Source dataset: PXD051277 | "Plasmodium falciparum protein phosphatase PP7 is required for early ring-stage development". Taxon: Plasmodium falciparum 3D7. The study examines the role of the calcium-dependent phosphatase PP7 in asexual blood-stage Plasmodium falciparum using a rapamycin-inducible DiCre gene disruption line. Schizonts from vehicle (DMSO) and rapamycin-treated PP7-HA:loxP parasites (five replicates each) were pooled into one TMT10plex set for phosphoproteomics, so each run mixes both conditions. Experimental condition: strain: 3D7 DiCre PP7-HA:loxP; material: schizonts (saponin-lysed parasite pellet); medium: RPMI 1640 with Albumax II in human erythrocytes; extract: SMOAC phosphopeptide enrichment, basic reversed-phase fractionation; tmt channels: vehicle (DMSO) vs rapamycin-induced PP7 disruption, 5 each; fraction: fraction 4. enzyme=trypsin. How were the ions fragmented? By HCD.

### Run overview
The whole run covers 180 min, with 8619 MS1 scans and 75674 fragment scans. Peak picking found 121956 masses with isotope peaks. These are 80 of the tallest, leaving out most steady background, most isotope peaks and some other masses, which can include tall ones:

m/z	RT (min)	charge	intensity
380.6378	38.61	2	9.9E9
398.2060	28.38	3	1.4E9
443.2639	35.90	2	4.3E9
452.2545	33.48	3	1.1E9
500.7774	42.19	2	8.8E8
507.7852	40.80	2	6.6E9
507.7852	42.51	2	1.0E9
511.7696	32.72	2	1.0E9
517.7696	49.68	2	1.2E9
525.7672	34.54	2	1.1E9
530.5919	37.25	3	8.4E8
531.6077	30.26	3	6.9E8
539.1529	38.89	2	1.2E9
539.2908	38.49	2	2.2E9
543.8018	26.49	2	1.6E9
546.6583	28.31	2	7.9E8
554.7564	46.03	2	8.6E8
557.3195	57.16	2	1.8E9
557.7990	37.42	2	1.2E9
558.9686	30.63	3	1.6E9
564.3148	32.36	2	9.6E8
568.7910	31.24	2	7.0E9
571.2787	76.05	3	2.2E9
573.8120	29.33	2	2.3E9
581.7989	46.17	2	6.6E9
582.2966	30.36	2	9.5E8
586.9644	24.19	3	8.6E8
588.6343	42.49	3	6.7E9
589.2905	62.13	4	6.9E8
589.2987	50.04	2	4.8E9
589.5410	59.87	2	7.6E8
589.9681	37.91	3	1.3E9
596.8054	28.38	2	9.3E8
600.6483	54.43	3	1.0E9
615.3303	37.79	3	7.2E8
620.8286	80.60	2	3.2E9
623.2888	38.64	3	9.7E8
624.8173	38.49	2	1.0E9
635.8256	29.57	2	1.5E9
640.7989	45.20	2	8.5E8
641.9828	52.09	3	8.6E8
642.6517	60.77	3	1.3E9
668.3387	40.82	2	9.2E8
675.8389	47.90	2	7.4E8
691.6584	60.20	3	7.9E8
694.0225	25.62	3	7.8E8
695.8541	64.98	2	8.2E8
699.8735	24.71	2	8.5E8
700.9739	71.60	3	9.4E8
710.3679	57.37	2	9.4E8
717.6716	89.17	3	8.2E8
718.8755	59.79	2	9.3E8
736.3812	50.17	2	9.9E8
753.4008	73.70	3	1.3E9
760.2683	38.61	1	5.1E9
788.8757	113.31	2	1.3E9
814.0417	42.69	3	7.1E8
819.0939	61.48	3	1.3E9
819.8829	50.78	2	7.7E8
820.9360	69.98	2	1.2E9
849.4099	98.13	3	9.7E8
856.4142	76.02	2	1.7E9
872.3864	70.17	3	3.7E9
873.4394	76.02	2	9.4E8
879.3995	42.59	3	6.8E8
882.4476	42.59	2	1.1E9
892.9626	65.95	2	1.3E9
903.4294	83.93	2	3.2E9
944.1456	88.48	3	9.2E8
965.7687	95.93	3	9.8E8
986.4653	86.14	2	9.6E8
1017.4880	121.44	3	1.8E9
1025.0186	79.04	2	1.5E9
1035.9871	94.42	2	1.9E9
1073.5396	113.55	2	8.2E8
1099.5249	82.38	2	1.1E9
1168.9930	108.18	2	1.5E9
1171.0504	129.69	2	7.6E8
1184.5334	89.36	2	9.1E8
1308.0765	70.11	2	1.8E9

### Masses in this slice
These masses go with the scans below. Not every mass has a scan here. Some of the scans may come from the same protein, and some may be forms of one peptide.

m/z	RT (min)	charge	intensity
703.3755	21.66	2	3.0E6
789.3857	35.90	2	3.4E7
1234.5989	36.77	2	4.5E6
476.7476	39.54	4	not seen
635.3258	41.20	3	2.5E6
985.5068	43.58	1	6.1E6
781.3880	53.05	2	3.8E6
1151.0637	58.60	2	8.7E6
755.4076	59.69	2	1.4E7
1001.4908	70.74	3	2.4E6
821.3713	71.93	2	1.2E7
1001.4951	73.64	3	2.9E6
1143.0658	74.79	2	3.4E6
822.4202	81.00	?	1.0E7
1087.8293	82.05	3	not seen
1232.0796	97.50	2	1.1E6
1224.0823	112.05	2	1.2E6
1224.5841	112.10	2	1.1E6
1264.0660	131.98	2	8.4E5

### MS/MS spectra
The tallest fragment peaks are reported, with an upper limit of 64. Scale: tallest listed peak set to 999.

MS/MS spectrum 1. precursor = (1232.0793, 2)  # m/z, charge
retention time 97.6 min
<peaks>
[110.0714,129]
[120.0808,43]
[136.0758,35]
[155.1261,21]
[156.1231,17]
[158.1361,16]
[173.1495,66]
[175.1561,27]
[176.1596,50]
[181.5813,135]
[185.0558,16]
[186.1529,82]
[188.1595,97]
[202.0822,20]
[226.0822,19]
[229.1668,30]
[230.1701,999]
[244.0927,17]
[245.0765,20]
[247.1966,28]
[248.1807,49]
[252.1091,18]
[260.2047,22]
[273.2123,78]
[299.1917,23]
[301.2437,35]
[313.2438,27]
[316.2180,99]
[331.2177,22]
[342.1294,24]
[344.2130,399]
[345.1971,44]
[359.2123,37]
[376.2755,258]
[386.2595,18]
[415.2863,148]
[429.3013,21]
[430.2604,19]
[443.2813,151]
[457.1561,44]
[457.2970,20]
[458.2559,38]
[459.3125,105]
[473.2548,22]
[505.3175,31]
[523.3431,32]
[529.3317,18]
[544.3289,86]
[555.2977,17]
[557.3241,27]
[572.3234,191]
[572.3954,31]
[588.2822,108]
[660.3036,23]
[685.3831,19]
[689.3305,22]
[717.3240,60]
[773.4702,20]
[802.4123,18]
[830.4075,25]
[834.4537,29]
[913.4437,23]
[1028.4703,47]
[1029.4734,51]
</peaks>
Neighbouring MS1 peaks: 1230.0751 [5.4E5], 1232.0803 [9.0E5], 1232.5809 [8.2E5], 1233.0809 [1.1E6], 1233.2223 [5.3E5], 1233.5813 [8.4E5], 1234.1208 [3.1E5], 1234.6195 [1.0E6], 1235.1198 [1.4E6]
Call: (+229.16)-NVEPEDDFGSLNS(+79.97)NIM(+15.99)K(+229.16)
Confidence in the match: 0.65
Could also be: (+229.16)-NVEPEDDFGS(+79.97)LNSNIM(+15.99)K(+229.16) (0.25)
Fragment ions, assuming the first: 230.1701 cleaved tag, 344.2130 b1, 376.2755 y1, 572.3234 b3, 443.2813 b2, 415.2863 a2, 459.3125 y2-CH4SO, 316.2180 a1, 544.3289 a3, 1029.4734 b7 isotope, 1028.4703 b7, 457.1561 int(PEDD), 120.0808 immonium F, 572.3954 y3-CH4SO, 342.1294 int(PED), 913.4437 b6, 555.2977 b3-NH3

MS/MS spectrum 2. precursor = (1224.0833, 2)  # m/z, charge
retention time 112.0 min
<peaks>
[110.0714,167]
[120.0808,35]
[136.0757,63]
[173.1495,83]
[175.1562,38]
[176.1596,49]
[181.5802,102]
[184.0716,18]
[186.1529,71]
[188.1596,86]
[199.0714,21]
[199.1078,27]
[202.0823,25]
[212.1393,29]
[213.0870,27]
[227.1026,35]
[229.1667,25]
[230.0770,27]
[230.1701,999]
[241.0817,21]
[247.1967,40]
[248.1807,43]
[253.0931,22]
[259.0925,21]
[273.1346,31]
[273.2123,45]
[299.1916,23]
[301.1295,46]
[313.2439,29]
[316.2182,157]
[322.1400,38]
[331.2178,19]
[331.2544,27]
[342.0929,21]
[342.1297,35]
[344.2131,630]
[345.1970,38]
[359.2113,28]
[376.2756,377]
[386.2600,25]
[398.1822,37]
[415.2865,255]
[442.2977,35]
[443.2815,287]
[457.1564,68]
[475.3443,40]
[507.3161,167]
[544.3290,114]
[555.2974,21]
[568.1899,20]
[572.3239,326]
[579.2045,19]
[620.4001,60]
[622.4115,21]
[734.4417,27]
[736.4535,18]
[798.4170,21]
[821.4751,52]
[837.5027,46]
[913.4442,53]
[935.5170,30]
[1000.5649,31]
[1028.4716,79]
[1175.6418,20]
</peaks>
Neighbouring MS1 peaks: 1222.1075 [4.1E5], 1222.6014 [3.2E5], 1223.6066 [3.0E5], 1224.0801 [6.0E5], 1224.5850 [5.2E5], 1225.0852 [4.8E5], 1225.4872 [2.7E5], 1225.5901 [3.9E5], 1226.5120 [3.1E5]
Call: (+229.16)-NVEPEDDFGS(+79.97)LNSNIMK(+229.16)
Confidence in the match: 0.99
Could also be: none
Fragment ions: 230.1701 cleaved tag, 344.2131 b1, 376.2756 y1, 572.3239 b3, 443.2815 b2, 415.2865 a2, 507.3161 y2, 316.2182 a1, 544.3290 a3, 1028.4716 b7, 457.1564 int(PEDD), 620.4001 y3, 913.4442 b6, 821.4751 y5, 342.1297 int(PED), 120.0808 immonium F, 227.1026 int(EP), 935.5170 y6, 734.4417 y4, 199.1078 int(EP-CO), 202.0823 int(NS), 555.2974 b3-NH3, 798.4170 b5, 184.0716 int(NS-H2O)

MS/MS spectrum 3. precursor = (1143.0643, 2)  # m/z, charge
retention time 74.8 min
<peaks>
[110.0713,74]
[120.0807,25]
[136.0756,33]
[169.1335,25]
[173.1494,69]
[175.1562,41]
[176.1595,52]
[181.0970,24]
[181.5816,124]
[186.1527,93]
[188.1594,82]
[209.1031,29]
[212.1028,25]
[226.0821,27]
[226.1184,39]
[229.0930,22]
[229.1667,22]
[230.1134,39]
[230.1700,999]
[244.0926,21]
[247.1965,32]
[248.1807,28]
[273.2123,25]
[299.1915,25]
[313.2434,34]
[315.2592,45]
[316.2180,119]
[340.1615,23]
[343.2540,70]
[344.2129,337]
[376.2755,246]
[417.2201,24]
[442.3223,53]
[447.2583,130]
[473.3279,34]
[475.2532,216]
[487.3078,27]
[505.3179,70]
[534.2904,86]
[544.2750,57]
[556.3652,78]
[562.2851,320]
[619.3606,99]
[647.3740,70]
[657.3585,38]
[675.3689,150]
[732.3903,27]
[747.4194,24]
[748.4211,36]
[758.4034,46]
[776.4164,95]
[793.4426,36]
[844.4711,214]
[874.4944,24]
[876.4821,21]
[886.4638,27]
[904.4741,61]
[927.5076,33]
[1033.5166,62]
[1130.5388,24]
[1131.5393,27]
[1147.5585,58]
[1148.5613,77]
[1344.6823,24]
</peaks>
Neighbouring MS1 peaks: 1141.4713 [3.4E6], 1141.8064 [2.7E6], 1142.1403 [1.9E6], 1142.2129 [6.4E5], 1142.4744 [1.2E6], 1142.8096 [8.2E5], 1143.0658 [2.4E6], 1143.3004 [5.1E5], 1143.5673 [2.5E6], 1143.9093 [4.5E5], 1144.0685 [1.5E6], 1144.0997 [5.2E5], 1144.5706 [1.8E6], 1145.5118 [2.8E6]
Call: (+229.16)-NMSLTQENIT(+79.97)PQNEK(+229.16)
Confidence in the match: 0.99
Could also be: none
Fragment ions: 230.1700 cleaved tag, 344.2129 b1, 562.2851 b3, 376.2755 y1, 475.2532 b2, 844.4711 y5, 675.3689 b4, 447.2583 a2, 316.2180 a1, 619.3606 y3, 776.4164 b5, 534.2904 a3, 1148.5613 b8 isotope, 647.3740 a4, 505.3179 y2, 1033.5166 b7, 904.4741 b6, 1147.5585 b8, 544.2750 b3-H2O, 758.4034 b5-H2O, 230.1134 int(TQ), 226.1184 int(PQ), 657.3585 b4-H2O, 748.4211 a5, 927.5076 y6-H3PO4, 226.0821 int(EN-H2O), 886.4638 b6-H2O, 487.3078 y2-H2O, 1131.5393 b8-NH3 isotope, 212.1028 int(TQ-H2O), 747.4194 y4, 1130.5388 b8-NH3, 340.1615 int(PQN), 244.0926 int(EN), 876.4821 a6

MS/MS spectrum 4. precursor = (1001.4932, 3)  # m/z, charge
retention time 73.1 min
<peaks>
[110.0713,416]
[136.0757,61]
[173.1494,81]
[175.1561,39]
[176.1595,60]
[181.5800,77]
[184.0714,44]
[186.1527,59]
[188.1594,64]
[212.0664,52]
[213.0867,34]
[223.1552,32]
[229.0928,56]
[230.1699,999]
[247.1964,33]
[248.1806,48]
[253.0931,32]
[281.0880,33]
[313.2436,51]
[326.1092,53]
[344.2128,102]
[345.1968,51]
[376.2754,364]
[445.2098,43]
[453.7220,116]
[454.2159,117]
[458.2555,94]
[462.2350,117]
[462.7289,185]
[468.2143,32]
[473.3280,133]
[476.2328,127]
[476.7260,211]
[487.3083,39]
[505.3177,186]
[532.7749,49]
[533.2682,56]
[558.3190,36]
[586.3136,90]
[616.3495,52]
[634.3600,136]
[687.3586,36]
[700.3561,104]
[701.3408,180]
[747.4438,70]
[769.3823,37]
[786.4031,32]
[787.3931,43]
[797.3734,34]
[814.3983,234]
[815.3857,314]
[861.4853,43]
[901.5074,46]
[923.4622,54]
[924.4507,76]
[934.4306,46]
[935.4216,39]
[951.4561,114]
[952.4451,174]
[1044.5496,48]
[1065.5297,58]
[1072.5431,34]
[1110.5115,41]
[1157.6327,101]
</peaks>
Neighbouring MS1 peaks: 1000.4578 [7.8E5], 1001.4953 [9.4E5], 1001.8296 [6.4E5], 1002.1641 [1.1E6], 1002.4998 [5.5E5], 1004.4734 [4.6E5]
Call: (+229.16)-NNQN(+0.98)NHIINNNQVLS(+79.97)NNLEEK(+229.16)
Confidence in the match: 0.60
Could also be: (+229.16)-NNQNN(+0.98)HIINNNQVLS(+79.97)NNLEEK(+229.16) (0.30)
Fragment ions, assuming the first: 230.1699 cleaved tag, 110.0713 immonium H, 376.2754 y1, 815.3857 b5, 476.7260 b6++, 505.3177 y2, 701.3408 b4, 952.4451 b6, 634.3600 y3, 344.2128 b1, 1157.6327 y8-H3PO4, 458.2555 b2, 586.3136 b3, 924.4507 a6, 747.4438 y4, 1065.5297 b7, 533.2682 b7++, 229.0928 int(NN), 616.3495 y3-H2O, 1044.5496 y7-H3PO4, 934.4306 b6-H2O, 861.4853 y5, 787.3931 a5, 935.4216 b6-NH3, 487.3083 y2-H2O, 558.3190 a3, 797.3734 b5-H2O, 281.0880 int(LS(+79.97)), 468.2143 b6-NH3++, 253.0931 int(LS(+79.97)-CO)

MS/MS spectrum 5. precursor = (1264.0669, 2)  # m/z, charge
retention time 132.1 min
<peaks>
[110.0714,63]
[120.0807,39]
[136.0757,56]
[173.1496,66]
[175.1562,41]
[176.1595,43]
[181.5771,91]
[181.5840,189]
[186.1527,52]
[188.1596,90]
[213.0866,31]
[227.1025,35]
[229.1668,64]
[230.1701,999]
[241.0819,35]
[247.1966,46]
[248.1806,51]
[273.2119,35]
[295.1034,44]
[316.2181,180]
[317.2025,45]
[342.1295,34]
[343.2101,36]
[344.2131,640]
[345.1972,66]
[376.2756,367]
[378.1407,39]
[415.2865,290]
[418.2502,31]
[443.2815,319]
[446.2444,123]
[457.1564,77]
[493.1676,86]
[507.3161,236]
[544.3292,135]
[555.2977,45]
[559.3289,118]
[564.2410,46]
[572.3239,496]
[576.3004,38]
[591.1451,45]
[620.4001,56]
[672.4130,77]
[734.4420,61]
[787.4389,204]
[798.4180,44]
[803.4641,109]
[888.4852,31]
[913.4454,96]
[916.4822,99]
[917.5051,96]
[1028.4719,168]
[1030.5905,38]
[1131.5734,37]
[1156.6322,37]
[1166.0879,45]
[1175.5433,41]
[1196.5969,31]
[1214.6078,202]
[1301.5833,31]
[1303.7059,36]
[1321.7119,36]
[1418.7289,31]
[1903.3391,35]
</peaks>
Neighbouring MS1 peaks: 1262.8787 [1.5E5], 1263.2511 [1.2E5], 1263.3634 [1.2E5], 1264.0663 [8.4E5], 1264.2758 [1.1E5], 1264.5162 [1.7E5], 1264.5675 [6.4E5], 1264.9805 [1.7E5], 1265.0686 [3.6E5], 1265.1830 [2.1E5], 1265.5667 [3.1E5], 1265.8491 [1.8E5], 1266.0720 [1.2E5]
Compared with scan 2, the neutral mass is about 79.97 Da heavier. The peaks in common include scan 2's b3, b5, b6, b7, y1, y2, y3 and y4.
Call: (+229.16)-NVEPEDDFGS(+79.97)LNS(+79.97)NIMK(+229.16)
Confidence in the match: 0.99
Could also be: none
Fragment ions: 230.1701 cleaved tag, 344.2131 b1, 572.3239 b3, 376.2756 y1, 443.2815 b2, 415.2865 a2, 507.3161 y2, 316.2181 a1, 1028.4719 b7, 544.3292 a3, 803.4641 y5-H3PO4, 913.4454 b6, 917.5051 y6-H3PO4, 457.1564 int(PEDD), 734.4420 y4, 620.4001 y3, 555.2977 b3-NH3, 798.4180 b5, 1175.5433 b8, 120.0807 immonium F, 1030.5905 y7-H3PO4, 227.1025 int(EP), 342.1295 int(PED), 1301.5833 b10-H3PO4

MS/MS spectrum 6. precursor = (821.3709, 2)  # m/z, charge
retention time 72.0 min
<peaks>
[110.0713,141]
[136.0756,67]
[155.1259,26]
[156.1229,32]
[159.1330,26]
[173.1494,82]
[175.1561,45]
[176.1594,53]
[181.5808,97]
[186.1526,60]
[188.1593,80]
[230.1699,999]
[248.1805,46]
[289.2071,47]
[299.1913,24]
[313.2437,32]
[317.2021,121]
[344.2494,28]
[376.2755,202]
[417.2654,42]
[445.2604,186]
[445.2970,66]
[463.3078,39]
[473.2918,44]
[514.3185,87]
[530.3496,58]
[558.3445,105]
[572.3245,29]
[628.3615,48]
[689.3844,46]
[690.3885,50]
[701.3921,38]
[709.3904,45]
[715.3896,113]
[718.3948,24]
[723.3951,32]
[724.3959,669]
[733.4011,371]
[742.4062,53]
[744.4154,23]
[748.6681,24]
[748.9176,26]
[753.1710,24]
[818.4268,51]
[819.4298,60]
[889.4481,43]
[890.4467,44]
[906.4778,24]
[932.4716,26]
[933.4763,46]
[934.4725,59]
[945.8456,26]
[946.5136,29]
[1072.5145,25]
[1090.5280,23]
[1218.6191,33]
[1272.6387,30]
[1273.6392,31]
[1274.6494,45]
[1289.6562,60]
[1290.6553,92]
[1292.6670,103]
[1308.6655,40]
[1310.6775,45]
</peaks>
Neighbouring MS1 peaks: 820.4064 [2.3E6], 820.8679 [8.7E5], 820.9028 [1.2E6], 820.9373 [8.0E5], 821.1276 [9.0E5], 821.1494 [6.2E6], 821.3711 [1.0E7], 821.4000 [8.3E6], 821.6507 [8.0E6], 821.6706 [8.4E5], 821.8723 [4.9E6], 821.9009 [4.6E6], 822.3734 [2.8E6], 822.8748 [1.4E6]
Call: (+229.16)-SQLMENS(+79.97)S(+79.97)K(+229.16)
Confidence in the match: 0.99
Could also be: none
Fragment ions: 230.1699 cleaved tag, 376.2755 y1, 445.2604 b2, 317.2021 b1, 558.3445 b3, 445.2970 y2-H3PO4, 530.3496 a3, 818.4268 b5, 289.2071 a1, 689.3844 b4, 417.2654 a2, 932.4716 b6

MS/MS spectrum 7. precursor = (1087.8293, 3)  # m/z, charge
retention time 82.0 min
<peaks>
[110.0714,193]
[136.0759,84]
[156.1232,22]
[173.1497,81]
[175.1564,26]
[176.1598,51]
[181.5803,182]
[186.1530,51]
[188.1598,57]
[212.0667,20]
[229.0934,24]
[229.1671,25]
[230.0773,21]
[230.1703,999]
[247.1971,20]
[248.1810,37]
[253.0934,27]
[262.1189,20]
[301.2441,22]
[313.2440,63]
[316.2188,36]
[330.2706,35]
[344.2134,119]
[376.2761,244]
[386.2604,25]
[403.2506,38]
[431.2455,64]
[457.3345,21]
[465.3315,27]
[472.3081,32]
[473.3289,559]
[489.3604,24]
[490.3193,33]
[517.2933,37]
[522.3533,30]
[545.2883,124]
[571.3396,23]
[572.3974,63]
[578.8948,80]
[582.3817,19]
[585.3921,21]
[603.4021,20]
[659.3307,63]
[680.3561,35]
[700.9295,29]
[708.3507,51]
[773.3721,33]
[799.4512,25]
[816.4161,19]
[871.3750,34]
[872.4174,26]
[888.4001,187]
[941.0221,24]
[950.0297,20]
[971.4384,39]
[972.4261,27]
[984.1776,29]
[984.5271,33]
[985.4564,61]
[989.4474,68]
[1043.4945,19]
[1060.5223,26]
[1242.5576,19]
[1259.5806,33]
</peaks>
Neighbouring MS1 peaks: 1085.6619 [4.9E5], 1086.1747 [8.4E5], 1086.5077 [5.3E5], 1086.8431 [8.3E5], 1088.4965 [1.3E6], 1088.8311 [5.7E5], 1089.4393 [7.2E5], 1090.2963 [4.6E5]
Call: (+229.16)-NSNNNDTVGNS(+79.97)S(+79.97)S(+79.97)TEDINK(+229.16)VPK(+229.16)
Confidence in the match: 0.30
Could also be: (+229.16)-NSNNNDTVGNS(+79.97)S(+79.97)ST(+79.97)EDINK(+229.16)VPK(+229.16) (0.25); (+229.16)-NSNNNDTVGNSS(+79.97)S(+79.97)T(+79.97)EDINK(+229.16)VPK(+229.16) (0.20); (+229.16)-NSNNNDTVGNS(+79.97)SS(+79.97)T(+79.97)EDINK(+229.16)VPK(+229.16) (0.20)
Fragment ions, assuming the first: 230.1703 cleaved tag, 473.3289 y2, 376.2761 y1, 888.4001 b6, 545.2883 b3, 344.2134 b1, 578.8948 y6++, 989.4474 b7, 431.2455 b2, 659.3307 b4, 572.3974 y3, 971.4384 b7-H2O, 403.2506 a2, 517.2933 a3, 316.2188 a1, 871.3750 b6-NH3, 773.3721 b5, 1259.5806 b10, 472.3081 int(NK(+229.16)), 522.3533 y5++, 700.9295 y8++, 465.3315 y4++, 972.4261 b7-NH3, 229.0934 int(NN), 230.0773 int(ND), 457.3345 int(K(+229.16)V), 585.3921 int(INK(+229.16)), 1242.5576 b10-NH3

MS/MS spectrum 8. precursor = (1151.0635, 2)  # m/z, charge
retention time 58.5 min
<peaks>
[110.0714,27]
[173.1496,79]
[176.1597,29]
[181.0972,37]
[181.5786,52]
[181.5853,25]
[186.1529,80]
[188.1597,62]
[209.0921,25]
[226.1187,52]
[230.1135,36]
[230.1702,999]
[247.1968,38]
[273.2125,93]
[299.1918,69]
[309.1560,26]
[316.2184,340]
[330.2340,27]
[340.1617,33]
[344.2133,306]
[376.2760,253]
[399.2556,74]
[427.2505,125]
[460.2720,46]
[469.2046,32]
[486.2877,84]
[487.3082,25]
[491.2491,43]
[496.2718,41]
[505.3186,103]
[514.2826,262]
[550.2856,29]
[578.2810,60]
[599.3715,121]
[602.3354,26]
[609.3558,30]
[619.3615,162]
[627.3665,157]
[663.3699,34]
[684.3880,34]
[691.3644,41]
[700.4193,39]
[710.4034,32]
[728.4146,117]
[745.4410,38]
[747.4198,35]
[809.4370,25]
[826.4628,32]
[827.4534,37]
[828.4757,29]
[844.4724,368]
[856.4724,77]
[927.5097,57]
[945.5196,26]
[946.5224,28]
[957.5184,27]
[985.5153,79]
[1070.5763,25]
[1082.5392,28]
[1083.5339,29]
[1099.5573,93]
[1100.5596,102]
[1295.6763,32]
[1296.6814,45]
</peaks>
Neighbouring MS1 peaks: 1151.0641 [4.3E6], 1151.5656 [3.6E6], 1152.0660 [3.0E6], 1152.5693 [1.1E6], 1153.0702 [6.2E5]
Relative to scan 3, the neutral mass is about 16.00 Da heavier. The peaks in common include scan 3's b1, y1, y2, y3, y4 and y5. Moved by the same mass: that scan's b2 to 491.2491, b3 to 578.2810, b4 to 691.3644.
Call: (+229.16)-NM(+15.99)SLTQENIT(+79.97)PQNEK(+229.16)
Confidence in the match: 0.60
Could also be: (+229.16)-NM(+15.99)SLT(+79.97)QENITPQNEK(+229.16) (0.40)
Fragment ions, assuming the first: 230.1702 cleaved tag, 844.4724 y5, 316.2184 a1, 344.2133 b1, 514.2826 b3-CH4SO, 376.2760 y1, 619.3615 y3, 627.3665 b4-CH4SO, 427.2505 b2-CH4SO, 728.4146 b5-CH4SO, 505.3186 y2, 1100.5596 b8-CH4SO isotope, 1099.5573 b8-CH4SO, 985.5153 b7-CH4SO, 856.4724 b6-CH4SO, 578.2810 b3, 927.5097 y6-H3PO4, 491.2491 b2, 691.3644 b4, 827.4534 y5-NH3, 747.4198 y4, 663.3699 a4, 340.1617 int(PQN), 469.2046 int(PQNE), 826.4628 y5-H2O, 550.2856 a3, 602.3354 y3-NH3, 487.3082 y2-H2O

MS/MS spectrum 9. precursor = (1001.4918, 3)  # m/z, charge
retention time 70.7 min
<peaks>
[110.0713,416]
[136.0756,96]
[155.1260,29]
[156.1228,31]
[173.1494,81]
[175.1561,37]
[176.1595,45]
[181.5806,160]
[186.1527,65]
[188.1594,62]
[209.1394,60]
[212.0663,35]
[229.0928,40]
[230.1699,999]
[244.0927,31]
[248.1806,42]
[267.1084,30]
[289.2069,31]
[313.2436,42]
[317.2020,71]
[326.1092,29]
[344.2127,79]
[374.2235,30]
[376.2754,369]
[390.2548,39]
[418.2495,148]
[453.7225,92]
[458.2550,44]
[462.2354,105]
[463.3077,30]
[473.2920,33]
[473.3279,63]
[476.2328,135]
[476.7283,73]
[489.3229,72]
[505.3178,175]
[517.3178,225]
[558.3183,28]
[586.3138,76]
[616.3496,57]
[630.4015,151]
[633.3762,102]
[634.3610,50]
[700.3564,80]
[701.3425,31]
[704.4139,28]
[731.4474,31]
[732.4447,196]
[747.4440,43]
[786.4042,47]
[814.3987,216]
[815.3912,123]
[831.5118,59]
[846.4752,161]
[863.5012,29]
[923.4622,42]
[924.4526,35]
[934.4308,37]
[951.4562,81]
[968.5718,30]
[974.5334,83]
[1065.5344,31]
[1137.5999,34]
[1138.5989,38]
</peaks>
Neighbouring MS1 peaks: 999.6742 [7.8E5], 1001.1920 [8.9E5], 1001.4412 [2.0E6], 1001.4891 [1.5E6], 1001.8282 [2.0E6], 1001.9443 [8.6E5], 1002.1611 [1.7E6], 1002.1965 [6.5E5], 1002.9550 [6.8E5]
Call: (+229.16)-NNQNNHIINNNQVLS(+79.97)NN(+0.98)LEEK(+229.16)
Confidence in the match: 0.20
Could also be: (+229.16)-NNQNNHIIN(+0.98)NNQVLS(+79.97)NNLEEK(+229.16) (0.15); (+229.16)-NNQNNHIINNN(+0.98)QVLS(+79.97)NNLEEK(+229.16) (0.15); (+229.16)-NNQNNHIINN(+0.98)NQVLS(+79.97)NNLEEK(+229.16) (0.15)
Fragment ions, assuming the first: 230.1699 cleaved tag, 110.0713 immonium H, 376.2754 y1, 814.3987 b5, 505.3178 y2, 476.2328 b6++, 951.4562 b6, 700.3564 b4, 344.2127 b1, 586.3138 b3, 616.3496 y3-H2O, 634.3610 y3, 786.4042 a5, 458.2550 b2, 747.4440 y4, 923.4622 a6, 934.4308 b6-NH3, 374.2235 y4++, 558.3183 a3

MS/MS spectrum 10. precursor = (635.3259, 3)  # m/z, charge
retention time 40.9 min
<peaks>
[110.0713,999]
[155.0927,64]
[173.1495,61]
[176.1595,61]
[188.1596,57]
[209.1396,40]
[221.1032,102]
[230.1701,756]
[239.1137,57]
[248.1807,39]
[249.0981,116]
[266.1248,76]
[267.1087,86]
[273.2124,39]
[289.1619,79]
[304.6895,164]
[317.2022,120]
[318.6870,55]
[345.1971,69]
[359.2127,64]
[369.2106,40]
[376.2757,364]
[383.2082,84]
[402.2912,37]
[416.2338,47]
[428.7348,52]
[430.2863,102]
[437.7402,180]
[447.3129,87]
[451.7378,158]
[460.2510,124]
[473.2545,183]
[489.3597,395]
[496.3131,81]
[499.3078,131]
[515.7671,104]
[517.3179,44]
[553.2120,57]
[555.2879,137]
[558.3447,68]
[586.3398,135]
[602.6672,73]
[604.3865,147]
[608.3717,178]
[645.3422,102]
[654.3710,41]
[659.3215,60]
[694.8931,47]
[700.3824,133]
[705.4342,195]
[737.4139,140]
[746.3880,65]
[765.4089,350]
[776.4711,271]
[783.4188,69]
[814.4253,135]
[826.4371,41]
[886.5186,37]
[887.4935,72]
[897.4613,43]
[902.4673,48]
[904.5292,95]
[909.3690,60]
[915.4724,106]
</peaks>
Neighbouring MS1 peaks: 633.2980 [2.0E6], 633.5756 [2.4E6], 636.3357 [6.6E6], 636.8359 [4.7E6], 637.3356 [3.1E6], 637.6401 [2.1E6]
Call: (+229.16)-SIS(+79.97)HEHQATDLK(+229.16)
Confidence in the match: 0.99
Could also be: none
Fragment ions: 110.0713 immonium H, 230.1701 cleaved tag, 489.3597 y2, 376.2757 y1, 765.4089 b5-H3PO4, 776.4711 y5, 705.4342 y4, 451.7378 b6-H3PO4++, 604.3865 y3, 499.3078 b3-H3PO4, 317.2022 b1, 249.0981 int(HE-H2O), 515.7671 b7-H3PO4++, 430.2863 b2, 645.3422 y9-H2O++, 904.5292 y6, 267.1087 int(HE), 383.2082 b5-H3PO4++, 266.1248 int(HQ), 602.6672 precursor-H3PO4+++, 659.3215 b10-H3PO4++, 239.1137 int(HE-CO), 318.6870 b4-H3PO4++, 902.4673 b6-H3PO4, 886.5186 y6-H2O, 402.2912 a2

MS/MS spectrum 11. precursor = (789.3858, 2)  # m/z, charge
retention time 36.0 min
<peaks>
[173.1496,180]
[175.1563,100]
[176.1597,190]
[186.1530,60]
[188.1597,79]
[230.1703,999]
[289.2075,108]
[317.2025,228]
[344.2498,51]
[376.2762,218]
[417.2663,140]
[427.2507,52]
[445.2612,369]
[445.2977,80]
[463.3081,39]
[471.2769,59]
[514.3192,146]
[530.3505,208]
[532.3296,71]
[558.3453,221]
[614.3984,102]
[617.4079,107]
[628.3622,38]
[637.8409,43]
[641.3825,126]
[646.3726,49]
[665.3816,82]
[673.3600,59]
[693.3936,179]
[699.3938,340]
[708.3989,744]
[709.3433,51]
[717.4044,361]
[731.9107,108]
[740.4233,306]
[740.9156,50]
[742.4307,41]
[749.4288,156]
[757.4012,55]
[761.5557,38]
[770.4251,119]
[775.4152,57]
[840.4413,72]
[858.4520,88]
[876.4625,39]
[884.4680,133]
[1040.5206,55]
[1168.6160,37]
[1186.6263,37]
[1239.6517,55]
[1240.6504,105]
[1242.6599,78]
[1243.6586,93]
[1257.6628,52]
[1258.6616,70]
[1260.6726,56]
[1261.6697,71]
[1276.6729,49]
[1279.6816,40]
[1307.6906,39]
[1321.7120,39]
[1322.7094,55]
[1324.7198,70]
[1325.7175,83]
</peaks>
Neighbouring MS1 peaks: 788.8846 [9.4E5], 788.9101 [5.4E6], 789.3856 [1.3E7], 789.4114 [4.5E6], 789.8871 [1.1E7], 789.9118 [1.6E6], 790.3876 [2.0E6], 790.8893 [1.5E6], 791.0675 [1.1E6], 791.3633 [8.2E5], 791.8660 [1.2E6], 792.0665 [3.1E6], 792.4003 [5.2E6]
Compared with scan 6, this peptide measures about 63.97 Da lighter. The peaks in common include scan 6's b1, b2, b3 and y1.
Call: (+229.16)-SQLM(+15.99)ENS(+79.97)SK(+229.16)
Confidence in the match: 0.70
Could also be: (+229.16)-SQLM(+15.99)ENSS(+79.97)K(+229.16) (0.25)
Fragment ions, assuming the first: 230.1703 cleaved tag, 445.2612 b2, 317.2025 b1, 558.3453 b3, 376.2762 y1, 530.3505 a3, 417.2663 a2, 884.4680 b6-CH4SO, 641.3825 b4-CH4SO, 770.4251 b5-CH4SO, 289.2075 a1, 445.2977 y2-H2O, 532.3296 y3-H3PO4, 775.4152 y5-H3PO4, 427.2507 b2-H2O, 646.3726 y4-H3PO4, 463.3081 y2

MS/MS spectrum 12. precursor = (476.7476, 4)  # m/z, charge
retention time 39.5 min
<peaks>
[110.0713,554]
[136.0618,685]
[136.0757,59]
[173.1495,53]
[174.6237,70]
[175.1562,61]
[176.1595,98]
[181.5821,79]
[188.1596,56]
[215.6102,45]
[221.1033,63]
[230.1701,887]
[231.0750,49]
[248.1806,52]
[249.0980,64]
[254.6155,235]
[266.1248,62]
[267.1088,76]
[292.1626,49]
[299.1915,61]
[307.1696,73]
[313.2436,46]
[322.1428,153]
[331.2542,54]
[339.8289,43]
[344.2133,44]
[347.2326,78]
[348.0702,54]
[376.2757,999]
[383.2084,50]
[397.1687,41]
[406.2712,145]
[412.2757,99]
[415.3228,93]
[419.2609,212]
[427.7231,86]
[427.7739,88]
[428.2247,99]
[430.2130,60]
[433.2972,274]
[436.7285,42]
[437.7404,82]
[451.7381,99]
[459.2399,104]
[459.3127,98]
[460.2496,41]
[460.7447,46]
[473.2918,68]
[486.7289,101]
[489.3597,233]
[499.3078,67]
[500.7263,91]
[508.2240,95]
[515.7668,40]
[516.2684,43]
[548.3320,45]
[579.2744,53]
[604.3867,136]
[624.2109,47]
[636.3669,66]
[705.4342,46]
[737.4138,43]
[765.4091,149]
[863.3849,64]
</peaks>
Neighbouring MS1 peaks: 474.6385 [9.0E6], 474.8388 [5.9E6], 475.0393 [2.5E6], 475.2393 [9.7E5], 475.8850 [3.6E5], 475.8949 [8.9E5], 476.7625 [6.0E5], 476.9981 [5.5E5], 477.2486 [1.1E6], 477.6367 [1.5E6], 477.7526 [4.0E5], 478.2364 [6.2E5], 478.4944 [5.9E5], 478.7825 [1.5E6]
The same neutral mass as scan 10, in a different charge state. A modification may sit on another residue here, which would move the fragments between the two sites. Shared peaks include scan 10's y1, y2, y3 and y4.
Call: (+229.16)-S(+79.97)ISHEHQATDLK(+229.16)
Confidence in the match: 0.98
Could also be: none
Fragment ions: 376.2757 y1, 230.1701 cleaved tag, 110.0713 immonium H, 489.3597 y2, 765.4091 b5-H3PO4, 604.3867 y3, 451.7381 b6-H3PO4++, 412.2757 b2-H3PO4, 500.7263 b6++, 499.3078 b3-H3PO4, 636.3669 b4-H3PO4, 863.3849 b5, 579.2744 b3-H2O, 383.2084 b5-H3PO4++, 705.4342 y4, 344.2133 y4-H2O++, 516.2684 b7-H3PO4++ isotope, 397.1687 b1, 515.7668 b7-H3PO4++

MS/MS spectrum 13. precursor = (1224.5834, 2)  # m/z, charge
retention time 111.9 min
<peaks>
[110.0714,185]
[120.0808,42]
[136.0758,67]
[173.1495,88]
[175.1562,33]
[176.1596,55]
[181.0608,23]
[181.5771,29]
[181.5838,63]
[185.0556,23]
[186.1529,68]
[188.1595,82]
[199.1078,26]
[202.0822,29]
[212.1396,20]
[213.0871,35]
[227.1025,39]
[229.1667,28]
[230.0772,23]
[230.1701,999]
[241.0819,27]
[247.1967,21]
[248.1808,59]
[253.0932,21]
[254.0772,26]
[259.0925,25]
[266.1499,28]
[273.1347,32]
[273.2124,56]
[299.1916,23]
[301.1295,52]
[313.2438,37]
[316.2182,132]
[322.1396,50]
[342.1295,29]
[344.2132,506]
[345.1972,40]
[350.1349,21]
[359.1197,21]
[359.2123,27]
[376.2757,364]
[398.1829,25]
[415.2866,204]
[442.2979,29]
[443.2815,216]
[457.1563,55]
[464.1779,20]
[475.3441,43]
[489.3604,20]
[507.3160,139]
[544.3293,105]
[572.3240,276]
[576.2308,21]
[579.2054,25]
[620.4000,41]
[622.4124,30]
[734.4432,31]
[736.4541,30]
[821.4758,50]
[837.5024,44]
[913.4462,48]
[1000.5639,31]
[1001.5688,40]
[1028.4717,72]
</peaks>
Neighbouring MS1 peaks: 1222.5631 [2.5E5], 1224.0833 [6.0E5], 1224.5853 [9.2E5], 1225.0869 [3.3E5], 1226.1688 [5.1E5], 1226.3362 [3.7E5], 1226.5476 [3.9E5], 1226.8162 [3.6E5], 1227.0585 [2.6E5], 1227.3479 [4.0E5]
Call: (+229.16)-NVEPEDDFGS(+79.97)LNSNIMK(+229.16) at M+1
Confidence in the match: 0.95
Could also be: none
Fragment ions: 230.1701 cleaved tag, 344.2132 b1, 376.2757 y1, 572.3240 b3, 443.2815 b2, 415.2866 a2, 507.3160 y2, 316.2182 a1, 544.3293 a3, 1028.4717 b7, 457.1563 int(PEDD), 821.4758 y5, 913.4462 b6, 120.0808 immonium F, 620.4000 y3, 227.1025 int(EP), 734.4432 y4, 342.1295 int(PED), 202.0822 int(NS), 199.1078 int(EP-CO)

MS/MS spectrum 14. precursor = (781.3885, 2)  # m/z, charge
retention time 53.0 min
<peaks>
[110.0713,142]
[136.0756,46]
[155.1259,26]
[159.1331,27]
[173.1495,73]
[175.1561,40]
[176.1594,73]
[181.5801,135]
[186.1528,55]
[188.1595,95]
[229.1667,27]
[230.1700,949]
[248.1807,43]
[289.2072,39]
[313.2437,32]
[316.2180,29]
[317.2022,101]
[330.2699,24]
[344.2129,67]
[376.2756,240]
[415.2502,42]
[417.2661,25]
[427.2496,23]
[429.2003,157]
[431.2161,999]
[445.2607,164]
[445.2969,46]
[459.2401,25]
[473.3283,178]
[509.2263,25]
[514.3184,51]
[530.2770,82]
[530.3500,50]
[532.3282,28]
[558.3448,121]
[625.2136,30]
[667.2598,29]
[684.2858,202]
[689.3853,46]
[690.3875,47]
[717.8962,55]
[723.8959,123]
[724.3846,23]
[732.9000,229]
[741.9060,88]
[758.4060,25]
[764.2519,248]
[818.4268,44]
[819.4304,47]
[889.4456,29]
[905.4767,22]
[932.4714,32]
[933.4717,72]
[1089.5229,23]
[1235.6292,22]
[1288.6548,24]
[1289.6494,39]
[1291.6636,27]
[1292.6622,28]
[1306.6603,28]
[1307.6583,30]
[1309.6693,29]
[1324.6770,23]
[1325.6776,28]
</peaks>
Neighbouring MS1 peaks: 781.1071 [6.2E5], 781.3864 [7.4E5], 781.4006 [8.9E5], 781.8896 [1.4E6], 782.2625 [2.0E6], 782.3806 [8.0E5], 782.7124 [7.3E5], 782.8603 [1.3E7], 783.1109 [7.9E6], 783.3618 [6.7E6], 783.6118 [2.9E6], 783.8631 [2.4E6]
Against scan 6, the neutral mass is about 79.96 Da lighter. Shared peaks include that scan's b1, b2, b3, b4, b5, b6 and y1.
Call: (+229.16)-SQLMENSS(+79.97)K(+229.16)
Confidence in the match: 0.85
Could also be: (+229.16)-SQLMENS(+79.97)SK(+229.16) (0.10)
Fragment ions, assuming the first: 230.1700 cleaved tag, 376.2756 y1, 445.2607 b2, 558.3448 b3, 317.2022 b1, 530.3500 a3, 689.3853 b4, 445.2969 y2-H3PO4, 818.4268 b5, 289.2072 a1, 932.4714 b6, 532.3282 y3-H3PO4, 417.2661 a2, 427.2496 b2-H2O

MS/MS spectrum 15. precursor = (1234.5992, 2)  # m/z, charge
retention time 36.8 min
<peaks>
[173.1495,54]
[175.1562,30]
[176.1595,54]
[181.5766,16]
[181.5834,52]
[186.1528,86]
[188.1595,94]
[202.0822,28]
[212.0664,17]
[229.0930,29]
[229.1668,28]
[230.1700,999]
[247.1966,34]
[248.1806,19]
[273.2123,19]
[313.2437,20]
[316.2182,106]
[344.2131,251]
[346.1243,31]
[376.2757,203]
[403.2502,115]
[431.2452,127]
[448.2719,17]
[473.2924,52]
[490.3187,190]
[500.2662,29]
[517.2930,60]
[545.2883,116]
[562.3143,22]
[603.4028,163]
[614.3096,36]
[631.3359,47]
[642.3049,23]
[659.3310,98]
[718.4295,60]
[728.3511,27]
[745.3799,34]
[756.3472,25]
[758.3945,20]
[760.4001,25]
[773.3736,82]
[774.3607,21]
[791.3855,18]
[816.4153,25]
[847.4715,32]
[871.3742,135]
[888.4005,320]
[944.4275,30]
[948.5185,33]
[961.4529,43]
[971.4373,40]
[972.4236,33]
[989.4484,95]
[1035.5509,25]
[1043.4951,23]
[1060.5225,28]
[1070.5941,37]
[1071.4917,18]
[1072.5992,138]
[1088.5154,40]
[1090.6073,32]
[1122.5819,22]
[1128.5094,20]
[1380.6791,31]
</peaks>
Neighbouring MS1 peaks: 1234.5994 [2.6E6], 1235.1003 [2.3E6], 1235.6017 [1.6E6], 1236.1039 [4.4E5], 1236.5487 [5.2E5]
Call: (+229.16)-NSNNNDTVGNSSSTEDINK(+229.16)
Confidence in the match: 0.99
Could also be: none
Fragment ions: 230.1700 cleaved tag, 888.4005 b6, 344.2131 b1, 376.2757 y1, 490.3187 y2, 603.4028 y3, 871.3742 b6-NH3, 431.2452 b2, 545.2883 b3, 403.2502 a2, 316.2182 a1, 659.3310 b4, 989.4484 b7, 773.3736 b5, 718.4295 y4, 517.2930 a3, 473.2924 y2-NH3, 631.3359 a4, 961.4529 a7, 1088.5154 b8, 971.4373 b7-H2O, 745.3799 a5, 972.4236 b7-NH3, 948.5185 y6, 847.4715 y5, 346.1243 int(TED), 1380.6791 y11, 229.0930 int(NN), 1060.5225 a8, 202.0822 int(SN), 756.3472 b5-NH3, 1035.5509 y7, 642.3049 b4-NH3, 1122.5819 y8, 1128.5094 b9-NH3, 1071.4917 b8-NH3

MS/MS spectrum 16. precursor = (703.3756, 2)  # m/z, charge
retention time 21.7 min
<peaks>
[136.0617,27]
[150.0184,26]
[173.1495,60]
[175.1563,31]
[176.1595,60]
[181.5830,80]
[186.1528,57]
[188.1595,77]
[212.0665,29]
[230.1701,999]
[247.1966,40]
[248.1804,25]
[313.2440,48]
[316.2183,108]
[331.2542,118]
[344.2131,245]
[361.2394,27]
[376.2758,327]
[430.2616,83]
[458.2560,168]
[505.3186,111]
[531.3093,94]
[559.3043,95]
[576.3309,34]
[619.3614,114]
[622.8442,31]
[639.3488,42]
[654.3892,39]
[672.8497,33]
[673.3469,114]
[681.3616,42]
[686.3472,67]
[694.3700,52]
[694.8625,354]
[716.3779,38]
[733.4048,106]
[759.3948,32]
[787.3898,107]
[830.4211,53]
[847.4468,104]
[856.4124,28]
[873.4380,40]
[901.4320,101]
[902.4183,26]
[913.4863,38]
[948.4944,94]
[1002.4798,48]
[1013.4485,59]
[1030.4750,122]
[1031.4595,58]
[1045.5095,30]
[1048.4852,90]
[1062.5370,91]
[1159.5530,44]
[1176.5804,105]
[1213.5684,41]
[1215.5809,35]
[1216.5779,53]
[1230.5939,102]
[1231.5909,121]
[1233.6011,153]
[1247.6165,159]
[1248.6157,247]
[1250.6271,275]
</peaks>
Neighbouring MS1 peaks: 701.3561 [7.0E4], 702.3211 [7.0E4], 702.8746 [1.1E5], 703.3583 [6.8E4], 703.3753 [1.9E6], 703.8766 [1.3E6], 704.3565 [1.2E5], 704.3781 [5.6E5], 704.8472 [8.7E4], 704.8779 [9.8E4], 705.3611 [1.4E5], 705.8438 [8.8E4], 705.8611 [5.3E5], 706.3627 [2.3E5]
Call: (+229.16)-NNTNNNEK(+229.16)
Confidence in the match: 0.99
Could also be: none
Fragment ions: 230.1701 cleaved tag, 694.8625 precursor-NH3++, 376.2758 y1, 344.2131 b1, 458.2560 b2, 1030.4750 b7, 619.3614 y3, 673.3469 b4, 505.3186 y2, 316.2183 a1, 787.3898 b5, 733.4048 y4, 847.4468 y5, 901.4320 b6, 559.3043 b3, 531.3093 a3, 948.4944 y6, 1062.5370 y7, 430.2616 a2, 1013.4485 b7-NH3, 830.4211 y5-NH3, 694.3700 precursor-H2O++, 1002.4798 a7, 873.4380 a6, 716.3779 y4-NH3, 759.3948 a5, 1045.5095 y7-NH3

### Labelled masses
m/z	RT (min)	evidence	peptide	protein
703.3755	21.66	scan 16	(+229.16)-NNTNNNEK(+229.16)	GYF domain-containing protein (C6KSP3)
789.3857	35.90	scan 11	(+229.16)-SQLM(+15.99)ENS(+79.97)SK(+229.16) (site uncertain)	GYF domain-containing protein (C6KSP3)
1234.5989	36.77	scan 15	(+229.16)-NSNNNDTVGNSSSTEDINK(+229.16)	GYF domain-containing protein (C6KSP3)
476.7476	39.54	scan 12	(+229.16)-S(+79.97)ISHEHQATDLK(+229.16)	GYF domain-containing protein (C6KSP3)
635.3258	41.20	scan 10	(+229.16)-SIS(+79.97)HEHQATDLK(+229.16)	GYF domain-containing protein (C6KSP3)
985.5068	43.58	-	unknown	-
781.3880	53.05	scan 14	(+229.16)-SQLMENSS(+79.97)K(+229.16) (site uncertain)	GYF domain-containing protein (C6KSP3)
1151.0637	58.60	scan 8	(+229.16)-NM(+15.99)SLTQENIT(+79.97)PQNEK(+229.16) (site uncertain)	GYF domain-containing protein (C6KSP3)
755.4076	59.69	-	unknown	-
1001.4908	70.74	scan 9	(+229.16)-NNQNNHIINNNQVLS(+79.97)NN(+0.98)LEEK(+229.16) (only a guess)	GYF domain-containing protein (C6KSP3), if the peptide is right
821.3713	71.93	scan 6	(+229.16)-SQLMENS(+79.97)S(+79.97)K(+229.16)	GYF domain-containing protein (C6KSP3)
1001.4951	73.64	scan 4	(+229.16)-NNQN(+0.98)NHIINNNQVLS(+79.97)NNLEEK(+229.16) (uncertain)	GYF domain-containing protein (C6KSP3)
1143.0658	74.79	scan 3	(+229.16)-NMSLTQENIT(+79.97)PQNEK(+229.16)	GYF domain-containing protein (C6KSP3)
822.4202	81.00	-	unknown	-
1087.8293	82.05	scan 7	(+229.16)-NSNNNDTVGNS(+79.97)S(+79.97)S(+79.97)TEDINK(+229.16)VPK(+229.16) (site uncertain)	GYF domain-containing protein (C6KSP3)
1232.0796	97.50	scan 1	(+229.16)-NVEPEDDFGSLNS(+79.97)NIM(+15.99)K(+229.16) (site uncertain)	GYF domain-containing protein (C6KSP3)
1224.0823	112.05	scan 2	(+229.16)-NVEPEDDFGS(+79.97)LNSNIMK(+229.16)	GYF domain-containing protein (C6KSP3)
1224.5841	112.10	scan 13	(+229.16)-NVEPEDDFGS(+79.97)LNSNIMK(+229.16) at M+1	GYF domain-containing protein (C6KSP3)
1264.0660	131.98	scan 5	(+229.16)-NVEPEDDFGS(+79.97)LNS(+79.97)NIMK(+229.16)	GYF domain-containing protein (C6KSP3)

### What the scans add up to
- Scans 1, 2, 3, 4, 5, 6, 7, 8, 10, 11, 12, 13, 14, 15 and 16: 8 peptides of GYF domain-containing protein (PF3D7_0604500, C6KSP3). These scans cover residues 1748-1769, 1883-1899, 2265-2279, 2459-2467, 2558-2578, 2798-2809 and 2864-2871 of its 2874 residues. Scan 9 may belong here too.